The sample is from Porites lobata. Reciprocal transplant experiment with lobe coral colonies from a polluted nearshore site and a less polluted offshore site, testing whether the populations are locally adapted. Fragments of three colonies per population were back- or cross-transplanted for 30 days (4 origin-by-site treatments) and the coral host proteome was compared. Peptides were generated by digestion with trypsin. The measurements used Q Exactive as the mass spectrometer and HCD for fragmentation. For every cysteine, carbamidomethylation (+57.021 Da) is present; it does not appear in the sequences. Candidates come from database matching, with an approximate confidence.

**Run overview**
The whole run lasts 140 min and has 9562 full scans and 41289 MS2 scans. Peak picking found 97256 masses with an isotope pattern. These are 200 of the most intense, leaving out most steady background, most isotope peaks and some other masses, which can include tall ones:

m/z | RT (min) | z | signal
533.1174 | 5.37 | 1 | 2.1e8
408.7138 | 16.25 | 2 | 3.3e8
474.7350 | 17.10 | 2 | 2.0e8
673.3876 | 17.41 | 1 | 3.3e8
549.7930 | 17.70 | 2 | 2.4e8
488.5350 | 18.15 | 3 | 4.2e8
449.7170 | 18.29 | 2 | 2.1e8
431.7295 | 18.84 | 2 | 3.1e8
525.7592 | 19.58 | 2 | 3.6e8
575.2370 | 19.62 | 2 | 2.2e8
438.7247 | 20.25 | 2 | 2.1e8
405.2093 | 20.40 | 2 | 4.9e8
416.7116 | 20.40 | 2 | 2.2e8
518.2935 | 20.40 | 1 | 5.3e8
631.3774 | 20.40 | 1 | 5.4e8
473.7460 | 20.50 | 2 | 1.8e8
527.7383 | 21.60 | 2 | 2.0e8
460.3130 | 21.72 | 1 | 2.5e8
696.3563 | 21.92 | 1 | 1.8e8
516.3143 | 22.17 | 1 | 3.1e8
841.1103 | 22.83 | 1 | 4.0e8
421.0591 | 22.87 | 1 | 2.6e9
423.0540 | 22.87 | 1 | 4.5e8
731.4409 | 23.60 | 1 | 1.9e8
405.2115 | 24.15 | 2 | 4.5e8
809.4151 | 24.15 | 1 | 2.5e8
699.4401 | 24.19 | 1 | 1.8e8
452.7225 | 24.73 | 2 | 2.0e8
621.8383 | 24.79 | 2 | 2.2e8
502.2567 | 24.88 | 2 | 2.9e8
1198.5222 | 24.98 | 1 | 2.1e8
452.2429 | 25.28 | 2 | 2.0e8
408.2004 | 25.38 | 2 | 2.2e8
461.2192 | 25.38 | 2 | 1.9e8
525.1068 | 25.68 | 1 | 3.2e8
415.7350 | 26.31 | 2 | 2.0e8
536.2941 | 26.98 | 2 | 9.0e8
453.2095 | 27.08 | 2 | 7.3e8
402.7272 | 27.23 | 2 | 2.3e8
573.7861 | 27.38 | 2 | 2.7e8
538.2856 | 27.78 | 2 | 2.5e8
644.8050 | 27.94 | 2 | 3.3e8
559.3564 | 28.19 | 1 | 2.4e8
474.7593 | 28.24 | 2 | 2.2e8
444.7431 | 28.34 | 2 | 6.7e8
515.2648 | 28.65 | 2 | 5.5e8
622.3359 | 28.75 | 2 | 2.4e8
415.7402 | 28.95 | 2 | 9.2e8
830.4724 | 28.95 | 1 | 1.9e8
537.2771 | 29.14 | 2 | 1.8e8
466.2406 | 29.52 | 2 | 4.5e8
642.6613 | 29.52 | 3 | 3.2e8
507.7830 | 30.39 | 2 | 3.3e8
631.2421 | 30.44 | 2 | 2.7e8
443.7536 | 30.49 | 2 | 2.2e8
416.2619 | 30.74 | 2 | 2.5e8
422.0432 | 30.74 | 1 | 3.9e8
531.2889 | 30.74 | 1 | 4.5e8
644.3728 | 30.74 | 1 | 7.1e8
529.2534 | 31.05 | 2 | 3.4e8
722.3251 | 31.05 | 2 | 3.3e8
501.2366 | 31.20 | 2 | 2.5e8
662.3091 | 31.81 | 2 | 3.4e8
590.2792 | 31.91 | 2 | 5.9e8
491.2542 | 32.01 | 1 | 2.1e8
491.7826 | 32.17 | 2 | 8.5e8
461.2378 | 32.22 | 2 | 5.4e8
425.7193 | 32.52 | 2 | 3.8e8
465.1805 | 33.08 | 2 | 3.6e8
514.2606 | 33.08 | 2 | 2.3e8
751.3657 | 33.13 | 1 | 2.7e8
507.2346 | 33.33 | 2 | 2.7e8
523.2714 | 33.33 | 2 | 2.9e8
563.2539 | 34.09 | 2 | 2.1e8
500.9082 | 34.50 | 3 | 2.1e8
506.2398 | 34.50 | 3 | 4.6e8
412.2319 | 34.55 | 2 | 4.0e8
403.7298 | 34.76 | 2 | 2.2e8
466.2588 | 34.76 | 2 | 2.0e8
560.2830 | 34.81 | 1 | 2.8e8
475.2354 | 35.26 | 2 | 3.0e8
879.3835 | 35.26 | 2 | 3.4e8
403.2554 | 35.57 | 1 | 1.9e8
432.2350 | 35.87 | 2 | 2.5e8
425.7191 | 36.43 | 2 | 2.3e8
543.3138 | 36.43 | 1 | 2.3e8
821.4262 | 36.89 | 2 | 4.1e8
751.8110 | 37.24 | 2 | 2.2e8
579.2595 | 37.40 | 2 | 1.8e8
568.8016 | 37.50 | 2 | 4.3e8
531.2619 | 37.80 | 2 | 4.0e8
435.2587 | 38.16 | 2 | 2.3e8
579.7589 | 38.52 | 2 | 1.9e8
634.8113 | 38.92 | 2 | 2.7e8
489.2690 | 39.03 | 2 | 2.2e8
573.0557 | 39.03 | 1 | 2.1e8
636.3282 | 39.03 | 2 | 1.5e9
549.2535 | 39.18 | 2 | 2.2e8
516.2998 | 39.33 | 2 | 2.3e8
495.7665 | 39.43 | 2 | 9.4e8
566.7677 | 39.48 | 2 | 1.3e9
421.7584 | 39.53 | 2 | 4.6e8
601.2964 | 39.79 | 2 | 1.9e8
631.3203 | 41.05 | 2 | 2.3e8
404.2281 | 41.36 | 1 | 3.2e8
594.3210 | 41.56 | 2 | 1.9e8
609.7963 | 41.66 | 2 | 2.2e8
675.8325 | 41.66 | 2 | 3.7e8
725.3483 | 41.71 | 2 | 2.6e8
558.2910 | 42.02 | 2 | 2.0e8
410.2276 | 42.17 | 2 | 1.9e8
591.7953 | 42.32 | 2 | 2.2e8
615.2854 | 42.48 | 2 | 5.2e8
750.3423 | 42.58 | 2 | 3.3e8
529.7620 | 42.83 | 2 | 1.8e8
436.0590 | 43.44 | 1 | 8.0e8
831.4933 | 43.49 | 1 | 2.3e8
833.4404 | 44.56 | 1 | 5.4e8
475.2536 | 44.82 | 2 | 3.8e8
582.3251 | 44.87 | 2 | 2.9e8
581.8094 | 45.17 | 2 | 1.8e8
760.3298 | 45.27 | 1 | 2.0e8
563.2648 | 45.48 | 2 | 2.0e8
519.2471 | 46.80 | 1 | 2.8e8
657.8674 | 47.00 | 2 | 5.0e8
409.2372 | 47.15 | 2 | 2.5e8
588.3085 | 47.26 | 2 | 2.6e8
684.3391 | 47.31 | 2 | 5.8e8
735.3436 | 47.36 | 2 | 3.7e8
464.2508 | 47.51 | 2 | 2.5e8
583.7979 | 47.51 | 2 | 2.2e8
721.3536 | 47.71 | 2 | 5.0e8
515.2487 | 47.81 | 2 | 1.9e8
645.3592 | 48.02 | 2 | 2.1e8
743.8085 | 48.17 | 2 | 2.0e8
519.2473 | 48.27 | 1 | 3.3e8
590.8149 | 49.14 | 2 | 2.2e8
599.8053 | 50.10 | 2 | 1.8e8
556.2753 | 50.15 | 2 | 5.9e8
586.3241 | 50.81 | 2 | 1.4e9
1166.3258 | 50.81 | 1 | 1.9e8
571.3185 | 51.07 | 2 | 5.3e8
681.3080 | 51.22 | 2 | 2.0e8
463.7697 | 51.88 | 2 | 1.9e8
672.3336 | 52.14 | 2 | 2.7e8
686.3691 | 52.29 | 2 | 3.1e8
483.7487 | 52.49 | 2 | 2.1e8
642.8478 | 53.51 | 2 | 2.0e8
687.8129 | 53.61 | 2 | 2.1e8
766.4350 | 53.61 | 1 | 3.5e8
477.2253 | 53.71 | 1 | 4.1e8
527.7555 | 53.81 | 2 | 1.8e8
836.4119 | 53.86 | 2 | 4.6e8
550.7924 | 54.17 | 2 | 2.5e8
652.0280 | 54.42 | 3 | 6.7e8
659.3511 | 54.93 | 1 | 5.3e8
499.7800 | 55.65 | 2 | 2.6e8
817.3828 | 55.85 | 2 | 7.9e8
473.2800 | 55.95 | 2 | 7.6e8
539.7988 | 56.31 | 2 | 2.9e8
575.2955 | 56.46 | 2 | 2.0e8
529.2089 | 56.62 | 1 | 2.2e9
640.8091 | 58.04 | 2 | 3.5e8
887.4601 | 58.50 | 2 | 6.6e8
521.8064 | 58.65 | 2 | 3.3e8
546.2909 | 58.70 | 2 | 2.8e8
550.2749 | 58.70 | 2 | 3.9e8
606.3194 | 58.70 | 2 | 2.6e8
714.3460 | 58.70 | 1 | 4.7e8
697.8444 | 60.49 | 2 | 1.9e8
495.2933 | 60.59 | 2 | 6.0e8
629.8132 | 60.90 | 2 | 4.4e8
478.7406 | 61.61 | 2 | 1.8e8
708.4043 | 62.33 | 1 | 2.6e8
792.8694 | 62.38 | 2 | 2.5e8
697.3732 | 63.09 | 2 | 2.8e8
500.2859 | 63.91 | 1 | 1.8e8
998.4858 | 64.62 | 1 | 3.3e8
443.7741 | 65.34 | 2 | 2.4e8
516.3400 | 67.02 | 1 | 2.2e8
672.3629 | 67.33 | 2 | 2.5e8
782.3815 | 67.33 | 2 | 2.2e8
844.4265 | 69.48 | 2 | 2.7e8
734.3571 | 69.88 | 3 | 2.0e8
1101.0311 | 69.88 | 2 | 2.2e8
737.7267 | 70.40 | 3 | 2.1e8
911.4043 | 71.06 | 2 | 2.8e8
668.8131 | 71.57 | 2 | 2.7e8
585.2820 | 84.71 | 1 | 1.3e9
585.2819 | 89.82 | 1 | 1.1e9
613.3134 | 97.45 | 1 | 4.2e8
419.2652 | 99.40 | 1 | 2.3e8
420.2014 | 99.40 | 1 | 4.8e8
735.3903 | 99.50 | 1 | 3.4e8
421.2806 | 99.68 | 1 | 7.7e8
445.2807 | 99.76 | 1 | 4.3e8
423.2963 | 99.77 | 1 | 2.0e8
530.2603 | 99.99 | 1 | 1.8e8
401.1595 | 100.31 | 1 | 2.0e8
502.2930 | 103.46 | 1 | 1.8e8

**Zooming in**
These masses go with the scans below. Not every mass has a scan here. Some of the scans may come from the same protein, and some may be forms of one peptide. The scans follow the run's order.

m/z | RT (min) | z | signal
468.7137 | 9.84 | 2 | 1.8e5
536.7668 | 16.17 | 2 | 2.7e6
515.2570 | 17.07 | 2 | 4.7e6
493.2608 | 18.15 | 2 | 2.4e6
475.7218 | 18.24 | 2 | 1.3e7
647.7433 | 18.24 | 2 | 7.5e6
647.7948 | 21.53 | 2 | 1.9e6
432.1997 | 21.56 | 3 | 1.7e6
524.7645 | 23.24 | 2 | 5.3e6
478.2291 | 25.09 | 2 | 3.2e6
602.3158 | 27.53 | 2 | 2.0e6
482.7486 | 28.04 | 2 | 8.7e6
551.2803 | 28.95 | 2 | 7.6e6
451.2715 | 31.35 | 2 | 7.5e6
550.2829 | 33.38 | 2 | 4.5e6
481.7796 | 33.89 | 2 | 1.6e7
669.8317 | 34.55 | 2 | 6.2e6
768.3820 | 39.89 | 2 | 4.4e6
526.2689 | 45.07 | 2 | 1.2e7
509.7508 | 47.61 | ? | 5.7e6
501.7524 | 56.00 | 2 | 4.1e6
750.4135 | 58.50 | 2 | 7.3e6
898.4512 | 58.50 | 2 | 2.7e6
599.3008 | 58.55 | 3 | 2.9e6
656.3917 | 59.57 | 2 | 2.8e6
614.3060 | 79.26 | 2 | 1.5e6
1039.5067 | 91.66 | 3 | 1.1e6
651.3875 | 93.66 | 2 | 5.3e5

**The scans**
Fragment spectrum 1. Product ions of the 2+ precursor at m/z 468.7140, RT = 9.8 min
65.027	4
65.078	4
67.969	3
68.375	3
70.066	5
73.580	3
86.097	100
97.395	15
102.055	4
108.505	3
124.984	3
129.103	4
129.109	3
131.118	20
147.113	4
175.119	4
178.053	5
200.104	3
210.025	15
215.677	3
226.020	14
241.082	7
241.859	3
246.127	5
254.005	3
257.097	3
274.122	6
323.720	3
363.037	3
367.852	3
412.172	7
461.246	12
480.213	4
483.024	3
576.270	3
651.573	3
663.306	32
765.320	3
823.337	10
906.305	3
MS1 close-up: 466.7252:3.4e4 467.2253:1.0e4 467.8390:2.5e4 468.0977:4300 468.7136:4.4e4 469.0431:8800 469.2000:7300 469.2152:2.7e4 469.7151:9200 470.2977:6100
Best hit: ICSDAQSR
Probability correct: 0.85
Source protein: Sodefrin-like factor (PLOB_00011015, A0ABN8QYH3)
Assignments: 86.10 L/I immonium, 175.12 y1, 200.10 internal AQ, 246.13 a2, 274.12 b2, 412.17 y7(2+), 461.25 y4, 576.27 y5, 663.31 y6, 823.34 y7

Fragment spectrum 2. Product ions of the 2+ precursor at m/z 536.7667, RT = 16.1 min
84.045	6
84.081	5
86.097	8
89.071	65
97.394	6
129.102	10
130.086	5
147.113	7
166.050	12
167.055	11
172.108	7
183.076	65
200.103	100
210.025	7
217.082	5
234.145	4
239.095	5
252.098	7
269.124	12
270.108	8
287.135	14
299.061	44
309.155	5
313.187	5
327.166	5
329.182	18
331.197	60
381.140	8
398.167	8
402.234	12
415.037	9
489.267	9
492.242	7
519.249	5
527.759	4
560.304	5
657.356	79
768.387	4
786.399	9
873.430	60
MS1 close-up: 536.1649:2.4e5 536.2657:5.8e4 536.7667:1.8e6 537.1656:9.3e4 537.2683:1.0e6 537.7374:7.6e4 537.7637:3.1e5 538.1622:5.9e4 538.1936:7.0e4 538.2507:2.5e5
Best hit: AQSEPASAPSK
Probability correct: 0.99
Source protein: Elongation factor 1-delta (PLOB_00001990, A0ABN8Q482)
Assignments: 84.05 E-H2O immonium, 84.08 K-NH3 immonium, 129.10 y1-H2O, 130.09 y1-NH3, 147.11 y1, 172.11 a2, 183.08 b2-NH3, 200.10 b2, 217.08 internal SE, 234.15 y2, 269.12 b3-H2O, 270.11 b3-NH3, 287.14 b3, 313.19 y3-H2O, 327.17 internal PASA, 329.18 y7(2+), 331.20 y3, 398.17 b4-H2O, 402.23 y4, 489.27 y5, 492.24 y10-H2O(2+), 527.76 prec-H2O(2+), 560.30 y6, 657.36 y7, 768.39 y8-H2O, 786.40 y8, 873.43 y9

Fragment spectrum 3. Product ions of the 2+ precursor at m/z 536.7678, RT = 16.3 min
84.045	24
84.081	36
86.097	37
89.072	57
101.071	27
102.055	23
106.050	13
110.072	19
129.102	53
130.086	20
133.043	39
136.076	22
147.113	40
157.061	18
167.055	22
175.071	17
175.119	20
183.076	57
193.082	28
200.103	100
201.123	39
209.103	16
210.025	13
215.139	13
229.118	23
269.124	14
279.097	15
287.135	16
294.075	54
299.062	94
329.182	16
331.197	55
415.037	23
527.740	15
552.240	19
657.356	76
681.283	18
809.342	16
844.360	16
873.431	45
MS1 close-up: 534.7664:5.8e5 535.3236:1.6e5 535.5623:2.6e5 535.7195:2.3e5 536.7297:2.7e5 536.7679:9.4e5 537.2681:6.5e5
The same precursor as scan 2 and at about the same time. The peaks in common include scan 2's b2, b3, y1, y3, y7, y7(2+) and y9.
Best hit: AQSEPASAPSK
Probability correct: 0.99
Source protein: Elongation factor 1-delta (PLOB_00001990, A0ABN8Q482)
Assignments: 84.05 E-H2O immonium, 84.08 K-NH3 immonium, 101.07 Q immonium, 102.06 E immonium, 129.10 y1-H2O, 130.09 y1-NH3, 147.11 y1, 183.08 b2-NH3, 200.10 b2, 269.12 b3-H2O, 287.14 b3, 329.18 y7(2+), 331.20 y3, 657.36 y7, 873.43 y9

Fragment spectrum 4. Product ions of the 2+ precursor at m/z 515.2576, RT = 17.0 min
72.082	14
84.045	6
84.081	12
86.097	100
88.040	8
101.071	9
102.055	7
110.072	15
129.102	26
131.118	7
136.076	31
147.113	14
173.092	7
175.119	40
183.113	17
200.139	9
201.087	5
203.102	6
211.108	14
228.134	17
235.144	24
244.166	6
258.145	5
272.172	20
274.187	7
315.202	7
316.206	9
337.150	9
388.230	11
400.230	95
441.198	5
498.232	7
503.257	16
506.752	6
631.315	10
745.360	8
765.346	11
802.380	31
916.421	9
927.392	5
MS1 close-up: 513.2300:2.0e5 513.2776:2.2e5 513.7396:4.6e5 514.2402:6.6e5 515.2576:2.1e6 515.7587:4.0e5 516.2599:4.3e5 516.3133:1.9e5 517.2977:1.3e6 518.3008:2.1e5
Best hit: LNGNQDNVR
Probability correct: 0.99
Source protein: Protein DD3-3 (PLOB_00030421, A0ABN8NVT4)
Assignments: 72.08 V immonium, 84.05 Q-NH3 immonium, 86.10 L/I immonium, 88.04 D immonium, 101.07 Q immonium, 175.12 y1, 200.14 a2, 211.11 b2-NH3, 228.13 b2, 274.19 y2, 388.23 y3, 503.26 y4, 631.32 y5, 745.36 y6, 802.38 y7, 916.42 y8

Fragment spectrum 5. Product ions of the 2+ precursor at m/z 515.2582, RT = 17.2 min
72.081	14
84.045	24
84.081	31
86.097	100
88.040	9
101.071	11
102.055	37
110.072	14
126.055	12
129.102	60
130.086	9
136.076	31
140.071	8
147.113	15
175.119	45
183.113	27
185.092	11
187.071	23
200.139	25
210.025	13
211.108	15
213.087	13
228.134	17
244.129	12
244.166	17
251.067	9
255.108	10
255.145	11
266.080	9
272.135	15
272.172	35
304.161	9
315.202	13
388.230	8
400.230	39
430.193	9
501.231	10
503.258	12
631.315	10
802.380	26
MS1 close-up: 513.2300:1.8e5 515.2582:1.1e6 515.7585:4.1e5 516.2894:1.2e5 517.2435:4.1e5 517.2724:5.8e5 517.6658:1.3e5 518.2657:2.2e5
Same precursor as scan 4 and at about the same time. The peaks in common include scan 4's b2, y1, y3, y4, y5 and y7.
Best hit: LNGNQDNVR
Probability correct: 0.99
Source protein: Protein DD3-3 (PLOB_00030421, A0ABN8NVT4)
Assignments: 72.08 V immonium, 84.05 Q-NH3 immonium, 86.10 L/I immonium, 88.04 D immonium, 101.07 Q immonium, 175.12 y1, 200.14 a2, 211.11 b2-NH3, 228.13 b2, 388.23 y3, 503.26 y4, 631.32 y5, 802.38 y7

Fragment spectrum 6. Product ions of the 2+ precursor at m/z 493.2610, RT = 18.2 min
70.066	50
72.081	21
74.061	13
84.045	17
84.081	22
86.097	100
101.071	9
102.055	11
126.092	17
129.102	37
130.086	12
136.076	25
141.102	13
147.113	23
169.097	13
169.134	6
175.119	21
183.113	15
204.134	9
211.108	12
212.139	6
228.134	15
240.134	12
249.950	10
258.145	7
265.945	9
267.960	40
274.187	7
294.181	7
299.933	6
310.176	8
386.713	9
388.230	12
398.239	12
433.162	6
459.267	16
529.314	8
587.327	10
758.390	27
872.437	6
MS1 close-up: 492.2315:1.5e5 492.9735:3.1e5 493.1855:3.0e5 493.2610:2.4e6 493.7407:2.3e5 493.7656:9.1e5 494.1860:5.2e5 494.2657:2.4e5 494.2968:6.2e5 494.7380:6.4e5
Best hit: LNGNQANVR
Probability correct: 0.99
Source protein: a variant or close relative of Protein DD3-3 (PLOB_00030421, A0ABN8NVT4)
Assignments: 72.08 V immonium, 84.05 Q-NH3 immonium, 86.10 L/I immonium, 101.07 Q immonium, 175.12 y1, 211.11 b2-NH3, 228.13 b2, 274.19 y2, 388.23 y3, 459.27 y4, 587.33 y5, 758.39 y7, 872.44 y8

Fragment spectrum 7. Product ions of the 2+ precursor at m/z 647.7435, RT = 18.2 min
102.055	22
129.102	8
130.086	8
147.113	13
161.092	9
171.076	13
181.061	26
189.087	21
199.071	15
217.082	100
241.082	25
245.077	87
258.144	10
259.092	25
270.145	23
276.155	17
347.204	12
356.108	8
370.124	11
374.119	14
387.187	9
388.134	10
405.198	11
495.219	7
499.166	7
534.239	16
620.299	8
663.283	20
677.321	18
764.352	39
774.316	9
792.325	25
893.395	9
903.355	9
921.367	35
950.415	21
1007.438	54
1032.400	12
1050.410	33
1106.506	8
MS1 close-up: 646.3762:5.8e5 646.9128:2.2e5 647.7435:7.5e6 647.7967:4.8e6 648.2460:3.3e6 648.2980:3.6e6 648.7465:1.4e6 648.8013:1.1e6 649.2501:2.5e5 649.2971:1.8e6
Best hit: DEEEEEEEEK
Probability correct: 0.99
Source protein: Elongation factor 1-delta (PLOB_00001990, A0ABN8Q482)
Assignments: 102.06 E immonium, 129.10 y1-H2O, 130.09 y1-NH3, 147.11 y1, 217.08 a2, 241.08 internal EE-H2O, 245.08 b2, 258.14 y2-H2O, 259.09 internal EE, 276.16 y2, 356.11 b3-H2O, 370.12 internal EEE-H2O, 374.12 b3, 387.19 y3-H2O, 388.13 internal EEE, 405.20 y3, 534.24 y4, 663.28 y5, 774.32 y6-H2O, 792.33 y6, 903.36 y7-H2O, 921.37 y7, 1032.40 y8-H2O, 1050.41 y8

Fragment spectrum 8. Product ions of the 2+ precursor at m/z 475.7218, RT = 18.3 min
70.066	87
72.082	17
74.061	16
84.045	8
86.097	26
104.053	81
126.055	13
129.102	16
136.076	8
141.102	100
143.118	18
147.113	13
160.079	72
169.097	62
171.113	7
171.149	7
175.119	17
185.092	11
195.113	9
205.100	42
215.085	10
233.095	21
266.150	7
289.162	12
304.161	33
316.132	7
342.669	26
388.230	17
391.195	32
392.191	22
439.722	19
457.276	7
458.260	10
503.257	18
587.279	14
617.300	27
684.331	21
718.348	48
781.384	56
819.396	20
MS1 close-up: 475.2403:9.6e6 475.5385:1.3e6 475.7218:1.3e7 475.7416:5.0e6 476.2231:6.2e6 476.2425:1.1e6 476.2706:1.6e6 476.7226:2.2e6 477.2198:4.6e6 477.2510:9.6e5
Best hit: MTTNDVNR
Probability correct: 0.99
Source protein: Protein DD3-3 (PLOB_00030421, A0ABN8NVT4)
Assignments: 72.08 V immonium, 74.06 T immonium, 104.05 M immonium, 175.12 y1, 205.10 a2, 215.09 b2-H2O, 233.10 b2, 289.16 y2, 316.13 b3-H2O, 388.23 y3, 503.26 y4, 617.30 y5, 718.35 y6, 819.40 y7

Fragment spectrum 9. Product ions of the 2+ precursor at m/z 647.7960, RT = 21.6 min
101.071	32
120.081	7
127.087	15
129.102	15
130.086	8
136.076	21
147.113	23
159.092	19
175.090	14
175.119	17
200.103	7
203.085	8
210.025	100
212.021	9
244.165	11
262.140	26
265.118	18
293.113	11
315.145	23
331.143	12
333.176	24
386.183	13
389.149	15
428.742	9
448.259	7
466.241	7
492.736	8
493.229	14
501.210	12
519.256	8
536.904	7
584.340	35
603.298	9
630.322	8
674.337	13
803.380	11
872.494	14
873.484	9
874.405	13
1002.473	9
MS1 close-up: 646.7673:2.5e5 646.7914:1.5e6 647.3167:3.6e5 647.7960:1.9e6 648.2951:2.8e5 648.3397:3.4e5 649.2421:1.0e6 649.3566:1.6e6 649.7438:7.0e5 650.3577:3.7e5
Best hit: YEQAEAHYQR
Probability correct: 0.99
Source protein: Elongation factor 1-delta (PLOB_00001990, A0ABN8Q482)
Assignments: 101.07 Q immonium, 136.08 Y immonium, 175.12 y1, 265.12 a2, 293.11 b2, 466.24 y3, 492.74 y8-H2O(2+), 493.23 y8-NH3(2+), 501.21 internal EAHY, 603.30 y4, 674.34 y5, 803.38 y6, 1002.47 y8

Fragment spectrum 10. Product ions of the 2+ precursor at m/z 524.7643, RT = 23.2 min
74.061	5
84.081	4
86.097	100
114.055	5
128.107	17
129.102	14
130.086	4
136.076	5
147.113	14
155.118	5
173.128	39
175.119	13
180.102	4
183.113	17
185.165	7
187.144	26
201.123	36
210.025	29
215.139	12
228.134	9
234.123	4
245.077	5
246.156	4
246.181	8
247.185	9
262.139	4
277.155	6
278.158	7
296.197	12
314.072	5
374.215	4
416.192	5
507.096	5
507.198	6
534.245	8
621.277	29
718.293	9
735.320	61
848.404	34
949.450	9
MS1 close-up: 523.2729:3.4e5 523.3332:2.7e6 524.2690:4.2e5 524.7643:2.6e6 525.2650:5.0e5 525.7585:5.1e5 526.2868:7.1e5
Best hit: VTINSCQAR
Probability correct: 0.99
Source protein: Sodefrin-like factor (PLOB_00011015, A0ABN8QYH3)
Assignments: 74.06 T immonium, 86.10 L/I immonium, 173.13 a2, 175.12 y1, 183.11 b2-H2O, 187.14 internal TI-CO, 201.12 b2, 215.14 internal TI, 228.13 internal IN, 246.16 y2, 296.20 b3-H2O, 374.22 y3, 416.19 y7-NH3(2+), 534.25 y4, 621.28 y5, 718.29 y6-NH3, 735.32 y6, 848.40 y7, 949.45 y8

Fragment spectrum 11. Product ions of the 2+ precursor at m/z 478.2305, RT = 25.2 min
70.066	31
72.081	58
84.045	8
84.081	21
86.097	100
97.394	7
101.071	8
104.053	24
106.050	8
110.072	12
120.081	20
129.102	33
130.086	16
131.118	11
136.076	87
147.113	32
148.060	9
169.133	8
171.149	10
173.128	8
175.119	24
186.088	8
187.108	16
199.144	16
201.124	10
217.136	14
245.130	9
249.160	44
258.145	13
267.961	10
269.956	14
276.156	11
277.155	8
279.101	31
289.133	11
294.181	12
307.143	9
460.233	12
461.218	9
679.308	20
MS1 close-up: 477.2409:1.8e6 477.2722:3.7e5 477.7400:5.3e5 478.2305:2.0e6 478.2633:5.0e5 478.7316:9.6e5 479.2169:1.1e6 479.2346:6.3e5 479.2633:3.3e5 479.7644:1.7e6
Best hit: YITAEACK
Probability correct: 0.45
Other possibilities: YLTAEACK, 0.05
Source protein: Protein DD3-3 (PLOB_00030421, A0ABN8NVT4), if the peptide is right
Assignments under the best match: 84.05 E-H2O immonium, 84.08 K-NH3 immonium, 86.10 L/I immonium, 129.10 y1-H2O, 130.09 y1-NH3, 136.08 Y immonium, 147.11 y1, 249.16 a2, 277.16 b2, 289.13 y2-H2O, 307.14 y2, 679.31 y6

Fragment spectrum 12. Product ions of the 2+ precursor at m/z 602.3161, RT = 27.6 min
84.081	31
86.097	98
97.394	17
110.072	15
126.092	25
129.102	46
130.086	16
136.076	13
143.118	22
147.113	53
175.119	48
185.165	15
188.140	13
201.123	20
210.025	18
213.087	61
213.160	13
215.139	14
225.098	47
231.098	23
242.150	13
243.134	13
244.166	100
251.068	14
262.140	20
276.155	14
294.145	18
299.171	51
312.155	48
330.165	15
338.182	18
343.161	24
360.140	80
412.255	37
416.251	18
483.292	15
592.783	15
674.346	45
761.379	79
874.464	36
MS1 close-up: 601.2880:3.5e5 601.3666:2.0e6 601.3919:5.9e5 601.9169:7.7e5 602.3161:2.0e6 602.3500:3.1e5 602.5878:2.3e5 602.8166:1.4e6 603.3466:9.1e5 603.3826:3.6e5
Best hit: ETVLSGGTSQPK
Probability correct: 0.99
Source protein: Pyridoxal phosphate homeostasis protein (PLOB_00030434, A0ABN8NWU3)
Assignments: 84.08 K-NH3 immonium, 86.10 L/I immonium, 129.10 y1-H2O, 130.09 y1-NH3, 147.11 y1, 185.17 internal VL-CO, 201.12 internal TV, 213.09 b2-H2O, 213.16 internal VL, 231.10 b2, 244.17 y2, 312.16 b3-H2O, 330.17 b3, 674.35 y7, 761.38 y8, 874.46 y9

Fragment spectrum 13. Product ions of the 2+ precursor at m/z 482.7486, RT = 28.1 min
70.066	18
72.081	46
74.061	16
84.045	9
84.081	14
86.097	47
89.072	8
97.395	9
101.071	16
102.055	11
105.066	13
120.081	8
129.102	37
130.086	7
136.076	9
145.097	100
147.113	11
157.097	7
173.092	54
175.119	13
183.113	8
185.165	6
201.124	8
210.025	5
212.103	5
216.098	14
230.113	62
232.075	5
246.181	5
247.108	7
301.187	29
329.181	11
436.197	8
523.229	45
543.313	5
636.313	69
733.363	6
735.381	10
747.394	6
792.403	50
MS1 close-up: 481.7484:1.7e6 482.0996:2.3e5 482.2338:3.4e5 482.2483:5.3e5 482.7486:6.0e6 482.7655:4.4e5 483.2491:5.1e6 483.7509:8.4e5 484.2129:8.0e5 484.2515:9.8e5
Best hit: TAGVLSTCR
Probability correct: 0.99
Source protein: Protein DD3-3 (PLOB_00030421, A0ABN8NVT4)
Assignments: 72.08 V immonium, 74.06 a1, 86.10 L/I immonium, 129.10 internal GV-CO, 145.10 a2, 157.10 internal GV, 173.09 b2, 175.12 y1, 183.11 internal LS-H2O, 201.12 internal LS, 212.10 b3-H2O, 230.11 b3, 301.19 a4, 329.18 b4, 436.20 y3, 523.23 y4, 636.31 y5, 735.38 y6, 792.40 y7

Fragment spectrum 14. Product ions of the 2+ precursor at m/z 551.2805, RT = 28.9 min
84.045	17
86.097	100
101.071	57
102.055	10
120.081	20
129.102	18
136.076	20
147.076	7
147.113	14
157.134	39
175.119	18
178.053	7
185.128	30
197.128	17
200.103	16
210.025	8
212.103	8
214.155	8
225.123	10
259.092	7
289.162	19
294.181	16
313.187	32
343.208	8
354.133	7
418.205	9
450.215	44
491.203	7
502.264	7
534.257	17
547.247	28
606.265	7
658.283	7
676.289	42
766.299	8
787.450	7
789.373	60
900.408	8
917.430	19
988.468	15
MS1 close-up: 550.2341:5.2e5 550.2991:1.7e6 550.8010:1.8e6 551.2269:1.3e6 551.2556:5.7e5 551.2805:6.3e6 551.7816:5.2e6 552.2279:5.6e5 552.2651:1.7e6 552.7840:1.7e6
Best hit: IAQLEEENR
Probability correct: 0.99
Source protein: Elongation factor 1-delta (PLOB_00001990, A0ABN8Q482)
Assignments: 84.05 E-H2O immonium, 86.10 L/I immonium, 101.07 Q immonium, 102.06 E immonium, 157.13 a2, 175.12 y1, 185.13 b2, 200.10 internal AQ, 259.09 internal EE, 289.16 y2, 313.19 b3, 418.21 y3, 450.22 y7-H2O(2+), 547.25 y4, 658.28 y5-H2O, 676.29 y5, 789.37 y6, 900.41 y7-NH3, 917.43 y7, 988.47 y8

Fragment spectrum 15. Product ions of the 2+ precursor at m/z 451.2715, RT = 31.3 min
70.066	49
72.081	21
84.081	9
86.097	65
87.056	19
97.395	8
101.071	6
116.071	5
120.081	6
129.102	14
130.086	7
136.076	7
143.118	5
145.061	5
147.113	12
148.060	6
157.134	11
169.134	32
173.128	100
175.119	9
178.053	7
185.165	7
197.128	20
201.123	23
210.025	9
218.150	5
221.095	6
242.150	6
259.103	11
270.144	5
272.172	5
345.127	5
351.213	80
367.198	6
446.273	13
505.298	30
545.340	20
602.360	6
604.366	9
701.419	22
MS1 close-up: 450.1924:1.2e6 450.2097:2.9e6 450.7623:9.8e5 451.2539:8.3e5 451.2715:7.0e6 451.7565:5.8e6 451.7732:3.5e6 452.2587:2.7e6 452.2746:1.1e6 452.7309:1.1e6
Best hit: SIPVSTVAK
Probability correct: 0.99
Source protein: Protein HTATIP2 (PLOB_00001608, A0ABN8Q5J0)
Assignments: 70.07 P immonium, 72.08 V immonium, 84.08 K-NH3 immonium, 86.10 L/I immonium, 129.10 y1-H2O, 130.09 y1-NH3, 147.11 y1, 169.13 internal PV-CO, 173.13 a2, 197.13 internal PV, 201.12 b2, 218.15 y2, 351.21 y7(2+), 505.30 y5, 604.37 y6, 701.42 y7

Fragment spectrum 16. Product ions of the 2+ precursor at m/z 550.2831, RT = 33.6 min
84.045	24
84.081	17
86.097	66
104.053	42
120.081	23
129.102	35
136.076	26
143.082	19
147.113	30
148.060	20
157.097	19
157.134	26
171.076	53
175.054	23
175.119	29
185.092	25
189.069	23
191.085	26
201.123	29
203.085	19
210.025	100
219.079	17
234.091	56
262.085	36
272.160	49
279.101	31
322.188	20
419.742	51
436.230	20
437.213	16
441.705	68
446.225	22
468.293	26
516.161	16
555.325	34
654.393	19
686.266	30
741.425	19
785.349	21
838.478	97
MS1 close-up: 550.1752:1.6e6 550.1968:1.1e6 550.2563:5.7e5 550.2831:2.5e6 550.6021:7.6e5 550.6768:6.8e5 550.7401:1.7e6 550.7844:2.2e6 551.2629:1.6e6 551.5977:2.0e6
Best hit: CTPSVSPPVR
Probability correct: 0.95
Source protein: Sodefrin-like factor (PLOB_00011015, A0ABN8QYH3)
Assignments: 175.12 y1, 234.09 a2, 262.09 b2, 419.74 y8(2+), 468.29 y4, 555.33 y5, 654.39 y6, 741.43 y7, 838.48 y8

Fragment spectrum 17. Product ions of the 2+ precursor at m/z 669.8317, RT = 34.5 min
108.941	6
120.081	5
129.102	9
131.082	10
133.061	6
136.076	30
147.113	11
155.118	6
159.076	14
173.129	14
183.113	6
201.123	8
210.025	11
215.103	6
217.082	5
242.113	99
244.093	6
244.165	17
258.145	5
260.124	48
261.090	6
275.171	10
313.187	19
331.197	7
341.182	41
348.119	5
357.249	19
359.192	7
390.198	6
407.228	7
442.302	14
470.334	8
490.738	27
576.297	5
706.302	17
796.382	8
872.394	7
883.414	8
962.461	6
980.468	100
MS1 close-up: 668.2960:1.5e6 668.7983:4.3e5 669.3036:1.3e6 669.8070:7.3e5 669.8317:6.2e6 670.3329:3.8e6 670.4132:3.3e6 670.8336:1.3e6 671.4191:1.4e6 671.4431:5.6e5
Best hit: SATVPSGYSVDQK
Probability correct: 0.99
Source protein: Protein HTATIP2 (PLOB_00001608, A0ABN8Q5J0)
Assignments: 129.10 y1-H2O, 131.08 a2, 136.08 Y immonium, 147.11 y1, 159.08 b2, 173.13 internal TV-CO, 183.11 internal TV-H2O, 201.12 internal TV, 215.10 internal VD, 242.11 b3-H2O, 244.09 internal DQ, 258.15 y2-NH3, 260.12 b3, 275.17 y2, 331.20 a4, 341.18 b4-H2O, 359.19 b4, 390.20 y3, 490.74 y9(2+), 576.30 y5, 796.38 y7, 883.41 y8, 962.46 y9-H2O, 980.47 y9

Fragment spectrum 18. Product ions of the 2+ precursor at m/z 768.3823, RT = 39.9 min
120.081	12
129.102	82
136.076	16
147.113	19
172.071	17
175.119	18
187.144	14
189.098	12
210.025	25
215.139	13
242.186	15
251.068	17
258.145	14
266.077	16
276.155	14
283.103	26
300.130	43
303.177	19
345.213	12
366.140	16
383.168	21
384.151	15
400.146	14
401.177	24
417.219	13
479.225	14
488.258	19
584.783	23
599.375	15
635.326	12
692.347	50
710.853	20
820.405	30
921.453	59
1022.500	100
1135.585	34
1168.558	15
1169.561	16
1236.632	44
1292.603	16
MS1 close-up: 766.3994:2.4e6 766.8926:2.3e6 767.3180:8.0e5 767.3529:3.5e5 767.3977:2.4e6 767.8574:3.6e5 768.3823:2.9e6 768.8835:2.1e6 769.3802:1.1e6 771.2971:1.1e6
Best hit: NGQTLTTQGFANGAR
Probability correct: 0.99
Source protein: Protein DD3-3 (PLOB_00030421, A0ABN8NVT4)
Assignments: 120.08 F immonium, 172.07 b2, 175.12 y1, 187.14 internal TL-CO, 215.14 internal TL, 283.10 b3-NH3, 300.13 b3, 303.18 y3, 383.17 b4-H2O, 384.15 b4-NH3, 401.18 b4, 417.22 y4, 488.26 y5, 635.33 y6, 692.35 y7, 820.41 y8, 921.45 y9, 1022.50 y10, 1135.59 y11, 1236.63 y12

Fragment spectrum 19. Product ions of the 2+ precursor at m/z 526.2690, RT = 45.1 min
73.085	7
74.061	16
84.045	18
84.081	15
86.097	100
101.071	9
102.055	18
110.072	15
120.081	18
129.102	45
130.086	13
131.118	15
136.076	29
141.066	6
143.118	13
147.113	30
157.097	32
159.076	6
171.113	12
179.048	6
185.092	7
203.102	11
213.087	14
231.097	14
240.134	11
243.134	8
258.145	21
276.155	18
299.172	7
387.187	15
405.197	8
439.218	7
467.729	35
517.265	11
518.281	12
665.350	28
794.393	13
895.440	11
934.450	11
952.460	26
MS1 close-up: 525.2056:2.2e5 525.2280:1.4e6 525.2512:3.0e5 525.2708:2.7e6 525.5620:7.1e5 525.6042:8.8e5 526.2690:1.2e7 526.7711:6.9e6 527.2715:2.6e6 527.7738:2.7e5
Best hit: VGTEFLEEK
Probability correct: 0.99
Source protein: Elongation factor 1-delta (PLOB_00001990, A0ABN8Q482)
Assignments: 74.06 T immonium, 84.05 E-H2O immonium, 84.08 K-NH3 immonium, 86.10 L/I immonium, 102.06 E immonium, 120.08 F immonium, 129.10 a2, 130.09 y1-NH3, 141.07 internal GT-H2O, 147.11 y1, 157.10 b2, 159.08 internal GT, 203.10 internal TE-CO, 213.09 internal TE-H2O, 231.10 internal TE, 240.13 b3-H2O, 243.13 internal LE, 258.15 b3, 276.16 y2, 387.19 b4, 405.20 y3, 439.22 y7-H2O(2+), 467.73 y8-H2O(2+), 517.27 prec-H2O(2+), 518.28 y4, 665.35 y5, 794.39 y6, 895.44 y7, 934.45 y8-H2O, 952.46 y8

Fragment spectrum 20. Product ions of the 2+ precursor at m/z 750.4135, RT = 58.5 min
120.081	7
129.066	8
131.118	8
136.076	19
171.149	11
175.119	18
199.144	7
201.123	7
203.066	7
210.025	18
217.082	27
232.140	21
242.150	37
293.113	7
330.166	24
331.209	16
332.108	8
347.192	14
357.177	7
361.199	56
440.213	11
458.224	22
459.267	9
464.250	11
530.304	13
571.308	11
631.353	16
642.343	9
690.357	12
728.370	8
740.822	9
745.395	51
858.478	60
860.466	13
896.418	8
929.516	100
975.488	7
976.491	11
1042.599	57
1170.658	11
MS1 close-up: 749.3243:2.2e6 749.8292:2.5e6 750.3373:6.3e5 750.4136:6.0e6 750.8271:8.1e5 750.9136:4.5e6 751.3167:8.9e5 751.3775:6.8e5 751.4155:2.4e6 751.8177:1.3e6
Best hit: TDLQLALNTAQVGR
Probability correct: 0.99
Source protein: Protein DD3-3 (PLOB_00030421, A0ABN8NVT4)
Assignments: 175.12 y1, 217.08 b2, 232.14 y2, 242.15 internal LQ, 330.17 b3, 331.21 y3, 357.18 internal DLQ, 440.21 b4-H2O, 458.22 b4, 459.27 y4, 530.30 y5, 571.31 b5, 631.35 y6, 642.34 b6, 728.37 y7-NH3, 745.40 y7, 858.48 y8, 929.52 y9, 1042.60 y10, 1170.66 y11

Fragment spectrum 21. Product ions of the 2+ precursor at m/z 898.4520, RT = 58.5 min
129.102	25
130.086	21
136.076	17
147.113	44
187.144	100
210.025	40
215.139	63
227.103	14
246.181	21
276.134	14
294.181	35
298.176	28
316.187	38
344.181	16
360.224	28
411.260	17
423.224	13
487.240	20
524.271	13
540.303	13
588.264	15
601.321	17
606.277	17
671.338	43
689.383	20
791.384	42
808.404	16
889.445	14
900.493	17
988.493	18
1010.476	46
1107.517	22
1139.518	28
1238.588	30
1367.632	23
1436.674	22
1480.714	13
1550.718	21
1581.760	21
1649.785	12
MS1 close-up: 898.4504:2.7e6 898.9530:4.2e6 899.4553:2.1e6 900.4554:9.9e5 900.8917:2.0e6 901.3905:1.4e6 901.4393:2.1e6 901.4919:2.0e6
Best hit: TITLEVEPSDSIENVK, carrying a sodium ion in place of a proton (+21.982 Da) at an undetermined site
Probability correct: 0.90
Source protein: Ubiquitin-ribosomal protein eL40 fusion protein (PLOB_00012380, A0ABN8NFA6)
Assignments: 129.10 y1-H2O, 130.09 y1-NH3, 147.11 y1, 187.14 a2, 215.14 b2, 246.18 y2, 298.18 b3-H2O, 316.19 b3, 344.18 internal TLE, 360.22 y3, 411.26 b4-H2O, 540.30 b5-H2O, 689.38 y6, 791.38 y14(2+), 808.40 b7, 889.45 prec-H2O(2+), 988.49 y9, 1107.52 b10, 1139.52 y10, 1238.59 y11, 1367.63 y12, 1436.67 b13, 1480.71 y13, 1550.72 b14, 1581.76 y14, 1649.79 b15

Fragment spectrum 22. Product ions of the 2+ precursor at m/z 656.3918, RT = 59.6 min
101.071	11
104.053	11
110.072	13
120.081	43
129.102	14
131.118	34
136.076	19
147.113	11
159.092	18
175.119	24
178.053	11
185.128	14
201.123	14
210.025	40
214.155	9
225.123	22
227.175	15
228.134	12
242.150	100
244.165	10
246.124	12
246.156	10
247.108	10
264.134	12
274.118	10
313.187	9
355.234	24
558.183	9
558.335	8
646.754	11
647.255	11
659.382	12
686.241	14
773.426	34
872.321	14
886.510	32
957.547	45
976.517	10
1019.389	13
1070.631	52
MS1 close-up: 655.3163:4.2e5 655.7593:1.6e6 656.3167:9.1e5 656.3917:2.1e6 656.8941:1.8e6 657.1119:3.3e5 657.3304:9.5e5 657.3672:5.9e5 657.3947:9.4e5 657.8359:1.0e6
Best hit: LQLALNTAQLAR
Probability correct: 0.99
Source protein: a variant or close relative of Protein DD3-3 (PLOB_00030421, A0ABN8NVT4)
Assignments: 101.07 Q immonium, 175.12 y1, 185.13 internal LA, 214.16 a2, 225.12 b2-NH3, 228.13 internal LN, 242.15 b2, 246.16 y2, 313.19 internal QLA, 355.23 b3, 558.34 y5, 659.38 y6, 773.43 y7, 886.51 y8, 957.55 y9, 1070.63 y10

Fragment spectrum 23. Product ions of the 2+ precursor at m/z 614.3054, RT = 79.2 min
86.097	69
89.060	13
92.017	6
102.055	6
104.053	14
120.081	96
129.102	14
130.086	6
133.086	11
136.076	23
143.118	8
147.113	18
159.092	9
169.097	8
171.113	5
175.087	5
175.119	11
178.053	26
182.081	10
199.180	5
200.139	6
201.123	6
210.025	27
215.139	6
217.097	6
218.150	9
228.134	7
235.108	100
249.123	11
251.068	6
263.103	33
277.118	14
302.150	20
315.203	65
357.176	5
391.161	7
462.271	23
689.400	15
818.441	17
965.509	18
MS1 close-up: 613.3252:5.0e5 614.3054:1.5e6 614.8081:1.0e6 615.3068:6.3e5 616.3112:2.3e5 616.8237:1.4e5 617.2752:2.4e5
Best hit: DFFENIFPAK
Probability correct: 0.99
Source protein: Uncharacterized protein (PLOB_00030719, A0ABN8S307)
Assignments: 86.10 L/I immonium, 102.06 E immonium, 120.08 F immonium, 129.10 y1-H2O, 130.09 y1-NH3, 147.11 y1, 169.10 internal PA, 200.14 y2-H2O, 201.12 y2-NH3, 218.15 y2, 228.13 internal NI, 235.11 a2, 249.12 internal FE-CO, 263.10 b2, 277.12 internal FE, 315.20 y3, 357.18 internal ENI, 391.16 internal FEN, 462.27 y4, 689.40 y6, 818.44 y7, 965.51 y8

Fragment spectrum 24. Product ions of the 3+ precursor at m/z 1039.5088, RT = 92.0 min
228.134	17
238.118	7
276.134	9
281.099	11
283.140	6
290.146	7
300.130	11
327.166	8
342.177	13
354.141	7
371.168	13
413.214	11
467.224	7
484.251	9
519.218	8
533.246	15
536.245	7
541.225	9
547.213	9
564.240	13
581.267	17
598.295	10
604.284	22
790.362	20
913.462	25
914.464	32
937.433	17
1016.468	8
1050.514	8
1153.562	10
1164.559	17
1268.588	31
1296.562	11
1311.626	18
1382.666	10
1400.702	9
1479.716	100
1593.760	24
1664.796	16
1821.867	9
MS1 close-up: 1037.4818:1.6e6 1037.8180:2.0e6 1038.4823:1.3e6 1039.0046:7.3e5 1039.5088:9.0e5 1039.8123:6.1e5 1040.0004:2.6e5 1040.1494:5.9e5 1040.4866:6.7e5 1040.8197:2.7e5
Best hit: no peptide assigned

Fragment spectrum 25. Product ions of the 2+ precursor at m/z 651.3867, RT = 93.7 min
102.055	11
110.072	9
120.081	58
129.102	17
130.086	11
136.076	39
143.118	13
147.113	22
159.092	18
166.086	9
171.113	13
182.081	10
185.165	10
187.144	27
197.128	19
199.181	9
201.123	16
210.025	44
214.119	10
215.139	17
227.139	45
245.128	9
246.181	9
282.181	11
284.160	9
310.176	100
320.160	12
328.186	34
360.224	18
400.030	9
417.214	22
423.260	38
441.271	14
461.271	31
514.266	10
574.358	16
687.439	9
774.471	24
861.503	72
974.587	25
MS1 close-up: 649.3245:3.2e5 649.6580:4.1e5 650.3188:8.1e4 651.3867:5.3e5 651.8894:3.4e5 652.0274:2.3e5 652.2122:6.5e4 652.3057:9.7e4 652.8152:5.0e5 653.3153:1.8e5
Best hit: [+42.0106]-ALTLSSLLTNVK
Probability correct: 0.99
Source protein: Uncharacterized protein (PLOB_00034245, A0ABN8S3B9)
Assignments: 129.10 y1-H2O, 130.09 y1-NH3, 147.11 y1, 187.14 internal LT-CO, 197.13 internal LT-H2O, 201.12 internal LS, 214.12 internal NV, 215.14 internal LT, 227.14 b2, 246.18 y2, 310.18 b3-H2O, 328.19 b3, 360.22 y3, 423.26 b4-H2O, 441.27 b4, 461.27 y4, 574.36 y5, 687.44 y6, 774.47 y7, 861.50 y8, 974.59 y9

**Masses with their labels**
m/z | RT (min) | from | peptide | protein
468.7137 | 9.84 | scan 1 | ICSDAQSR | Sodefrin-like factor (A0ABN8QYH3)
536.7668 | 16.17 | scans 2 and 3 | AQSEPASAPSK | Elongation factor 1-delta (A0ABN8Q482)
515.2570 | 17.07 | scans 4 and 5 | LNGNQDNVR | Protein DD3-3 (A0ABN8NVT4)
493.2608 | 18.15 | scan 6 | LNGNQANVR | a variant or close relative of Protein DD3-3 (A0ABN8NVT4)
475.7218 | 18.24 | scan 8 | MTTNDVNR | Protein DD3-3 (A0ABN8NVT4)
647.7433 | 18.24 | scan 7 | DEEEEEEEEK | Elongation factor 1-delta (A0ABN8Q482)
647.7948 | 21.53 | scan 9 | YEQAEAHYQR | Elongation factor 1-delta (A0ABN8Q482)
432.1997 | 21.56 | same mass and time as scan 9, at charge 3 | YEQAEAHYQR | Elongation factor 1-delta (A0ABN8Q482)
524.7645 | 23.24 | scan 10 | VTINSCQAR | Sodefrin-like factor (A0ABN8QYH3)
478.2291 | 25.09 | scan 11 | YITAEACK (only a guess) | Protein DD3-3 (A0ABN8NVT4), if the peptide is right
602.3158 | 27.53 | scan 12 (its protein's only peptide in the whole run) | ETVLSGGTSQPK | Pyridoxal phosphate homeostasis protein (A0ABN8NWU3) (rests on one peptide)
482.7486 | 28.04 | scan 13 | TAGVLSTCR | Protein DD3-3 (A0ABN8NVT4)
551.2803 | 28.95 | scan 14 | IAQLEEENR | Elongation factor 1-delta (A0ABN8Q482)
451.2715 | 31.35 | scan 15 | SIPVSTVAK | Protein HTATIP2 (A0ABN8Q5J0)
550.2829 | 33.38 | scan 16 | CTPSVSPPVR | Sodefrin-like factor (A0ABN8QYH3)
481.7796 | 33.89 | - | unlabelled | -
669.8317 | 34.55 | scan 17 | SATVPSGYSVDQK | Protein HTATIP2 (A0ABN8Q5J0)
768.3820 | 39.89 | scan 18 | NGQTLTTQGFANGAR | Protein DD3-3 (A0ABN8NVT4)
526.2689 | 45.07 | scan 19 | VGTEFLEEK | Elongation factor 1-delta (A0ABN8Q482)
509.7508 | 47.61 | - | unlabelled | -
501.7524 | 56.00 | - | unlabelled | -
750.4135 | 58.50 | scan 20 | TDLQLALNTAQVGR | Protein DD3-3 (A0ABN8NVT4)
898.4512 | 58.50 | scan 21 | TITLEVEPSDSIENVK with a sodium ion in place of a proton (+21.982 Da) (unlocalised) | Ubiquitin-ribosomal protein eL40 fusion protein (A0ABN8NFA6)
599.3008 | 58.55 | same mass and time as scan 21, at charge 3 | TITLEVEPSDSIENVK with a sodium ion in place of a proton (+21.982 Da); the site is not settled | Ubiquitin-ribosomal protein eL40 fusion protein (A0ABN8NFA6)
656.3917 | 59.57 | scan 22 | LQLALNTAQLAR | a variant or close relative of Protein DD3-3 (A0ABN8NVT4)
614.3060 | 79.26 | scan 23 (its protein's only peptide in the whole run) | DFFENIFPAK | Uncharacterized protein (A0ABN8S307) (rests on one peptide)
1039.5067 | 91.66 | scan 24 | unlabelled | -
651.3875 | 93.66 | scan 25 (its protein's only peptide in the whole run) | [+42.0106]-ALTLSSLLTNVK | Uncharacterized protein (A0ABN8S3B9) (rests on one peptide)

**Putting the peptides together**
- Scans 1, 10 and 16: 3 peptides of Sodefrin-like factor (PLOB_00011015, A0ABN8QYH3). These scans cover residues 27-36, 101-108 and 116-124 of its 188 residues.
- Scans 2, 3, 7, 9, 14 and 19: 5 peptides of Elongation factor 1-delta (PLOB_00001990, A0ABN8Q482). These scans cover residues 17-26, 81-89, 118-128, 147-156 and 238-246 of its 265 residues.
- Scans 4, 5, 6, 8, 13, 18, 20 and 22: 7 peptides of Protein DD3-3 (PLOB_00030421, A0ABN8NVT4) or of its close relatives. Scan 11 may belong here too.
- Scans 15 and 17: 2 peptides of Protein HTATIP2 (PLOB_00001608, A0ABN8Q5J0). These scans cover residues 55-67 and 202-210 of its 244 residues.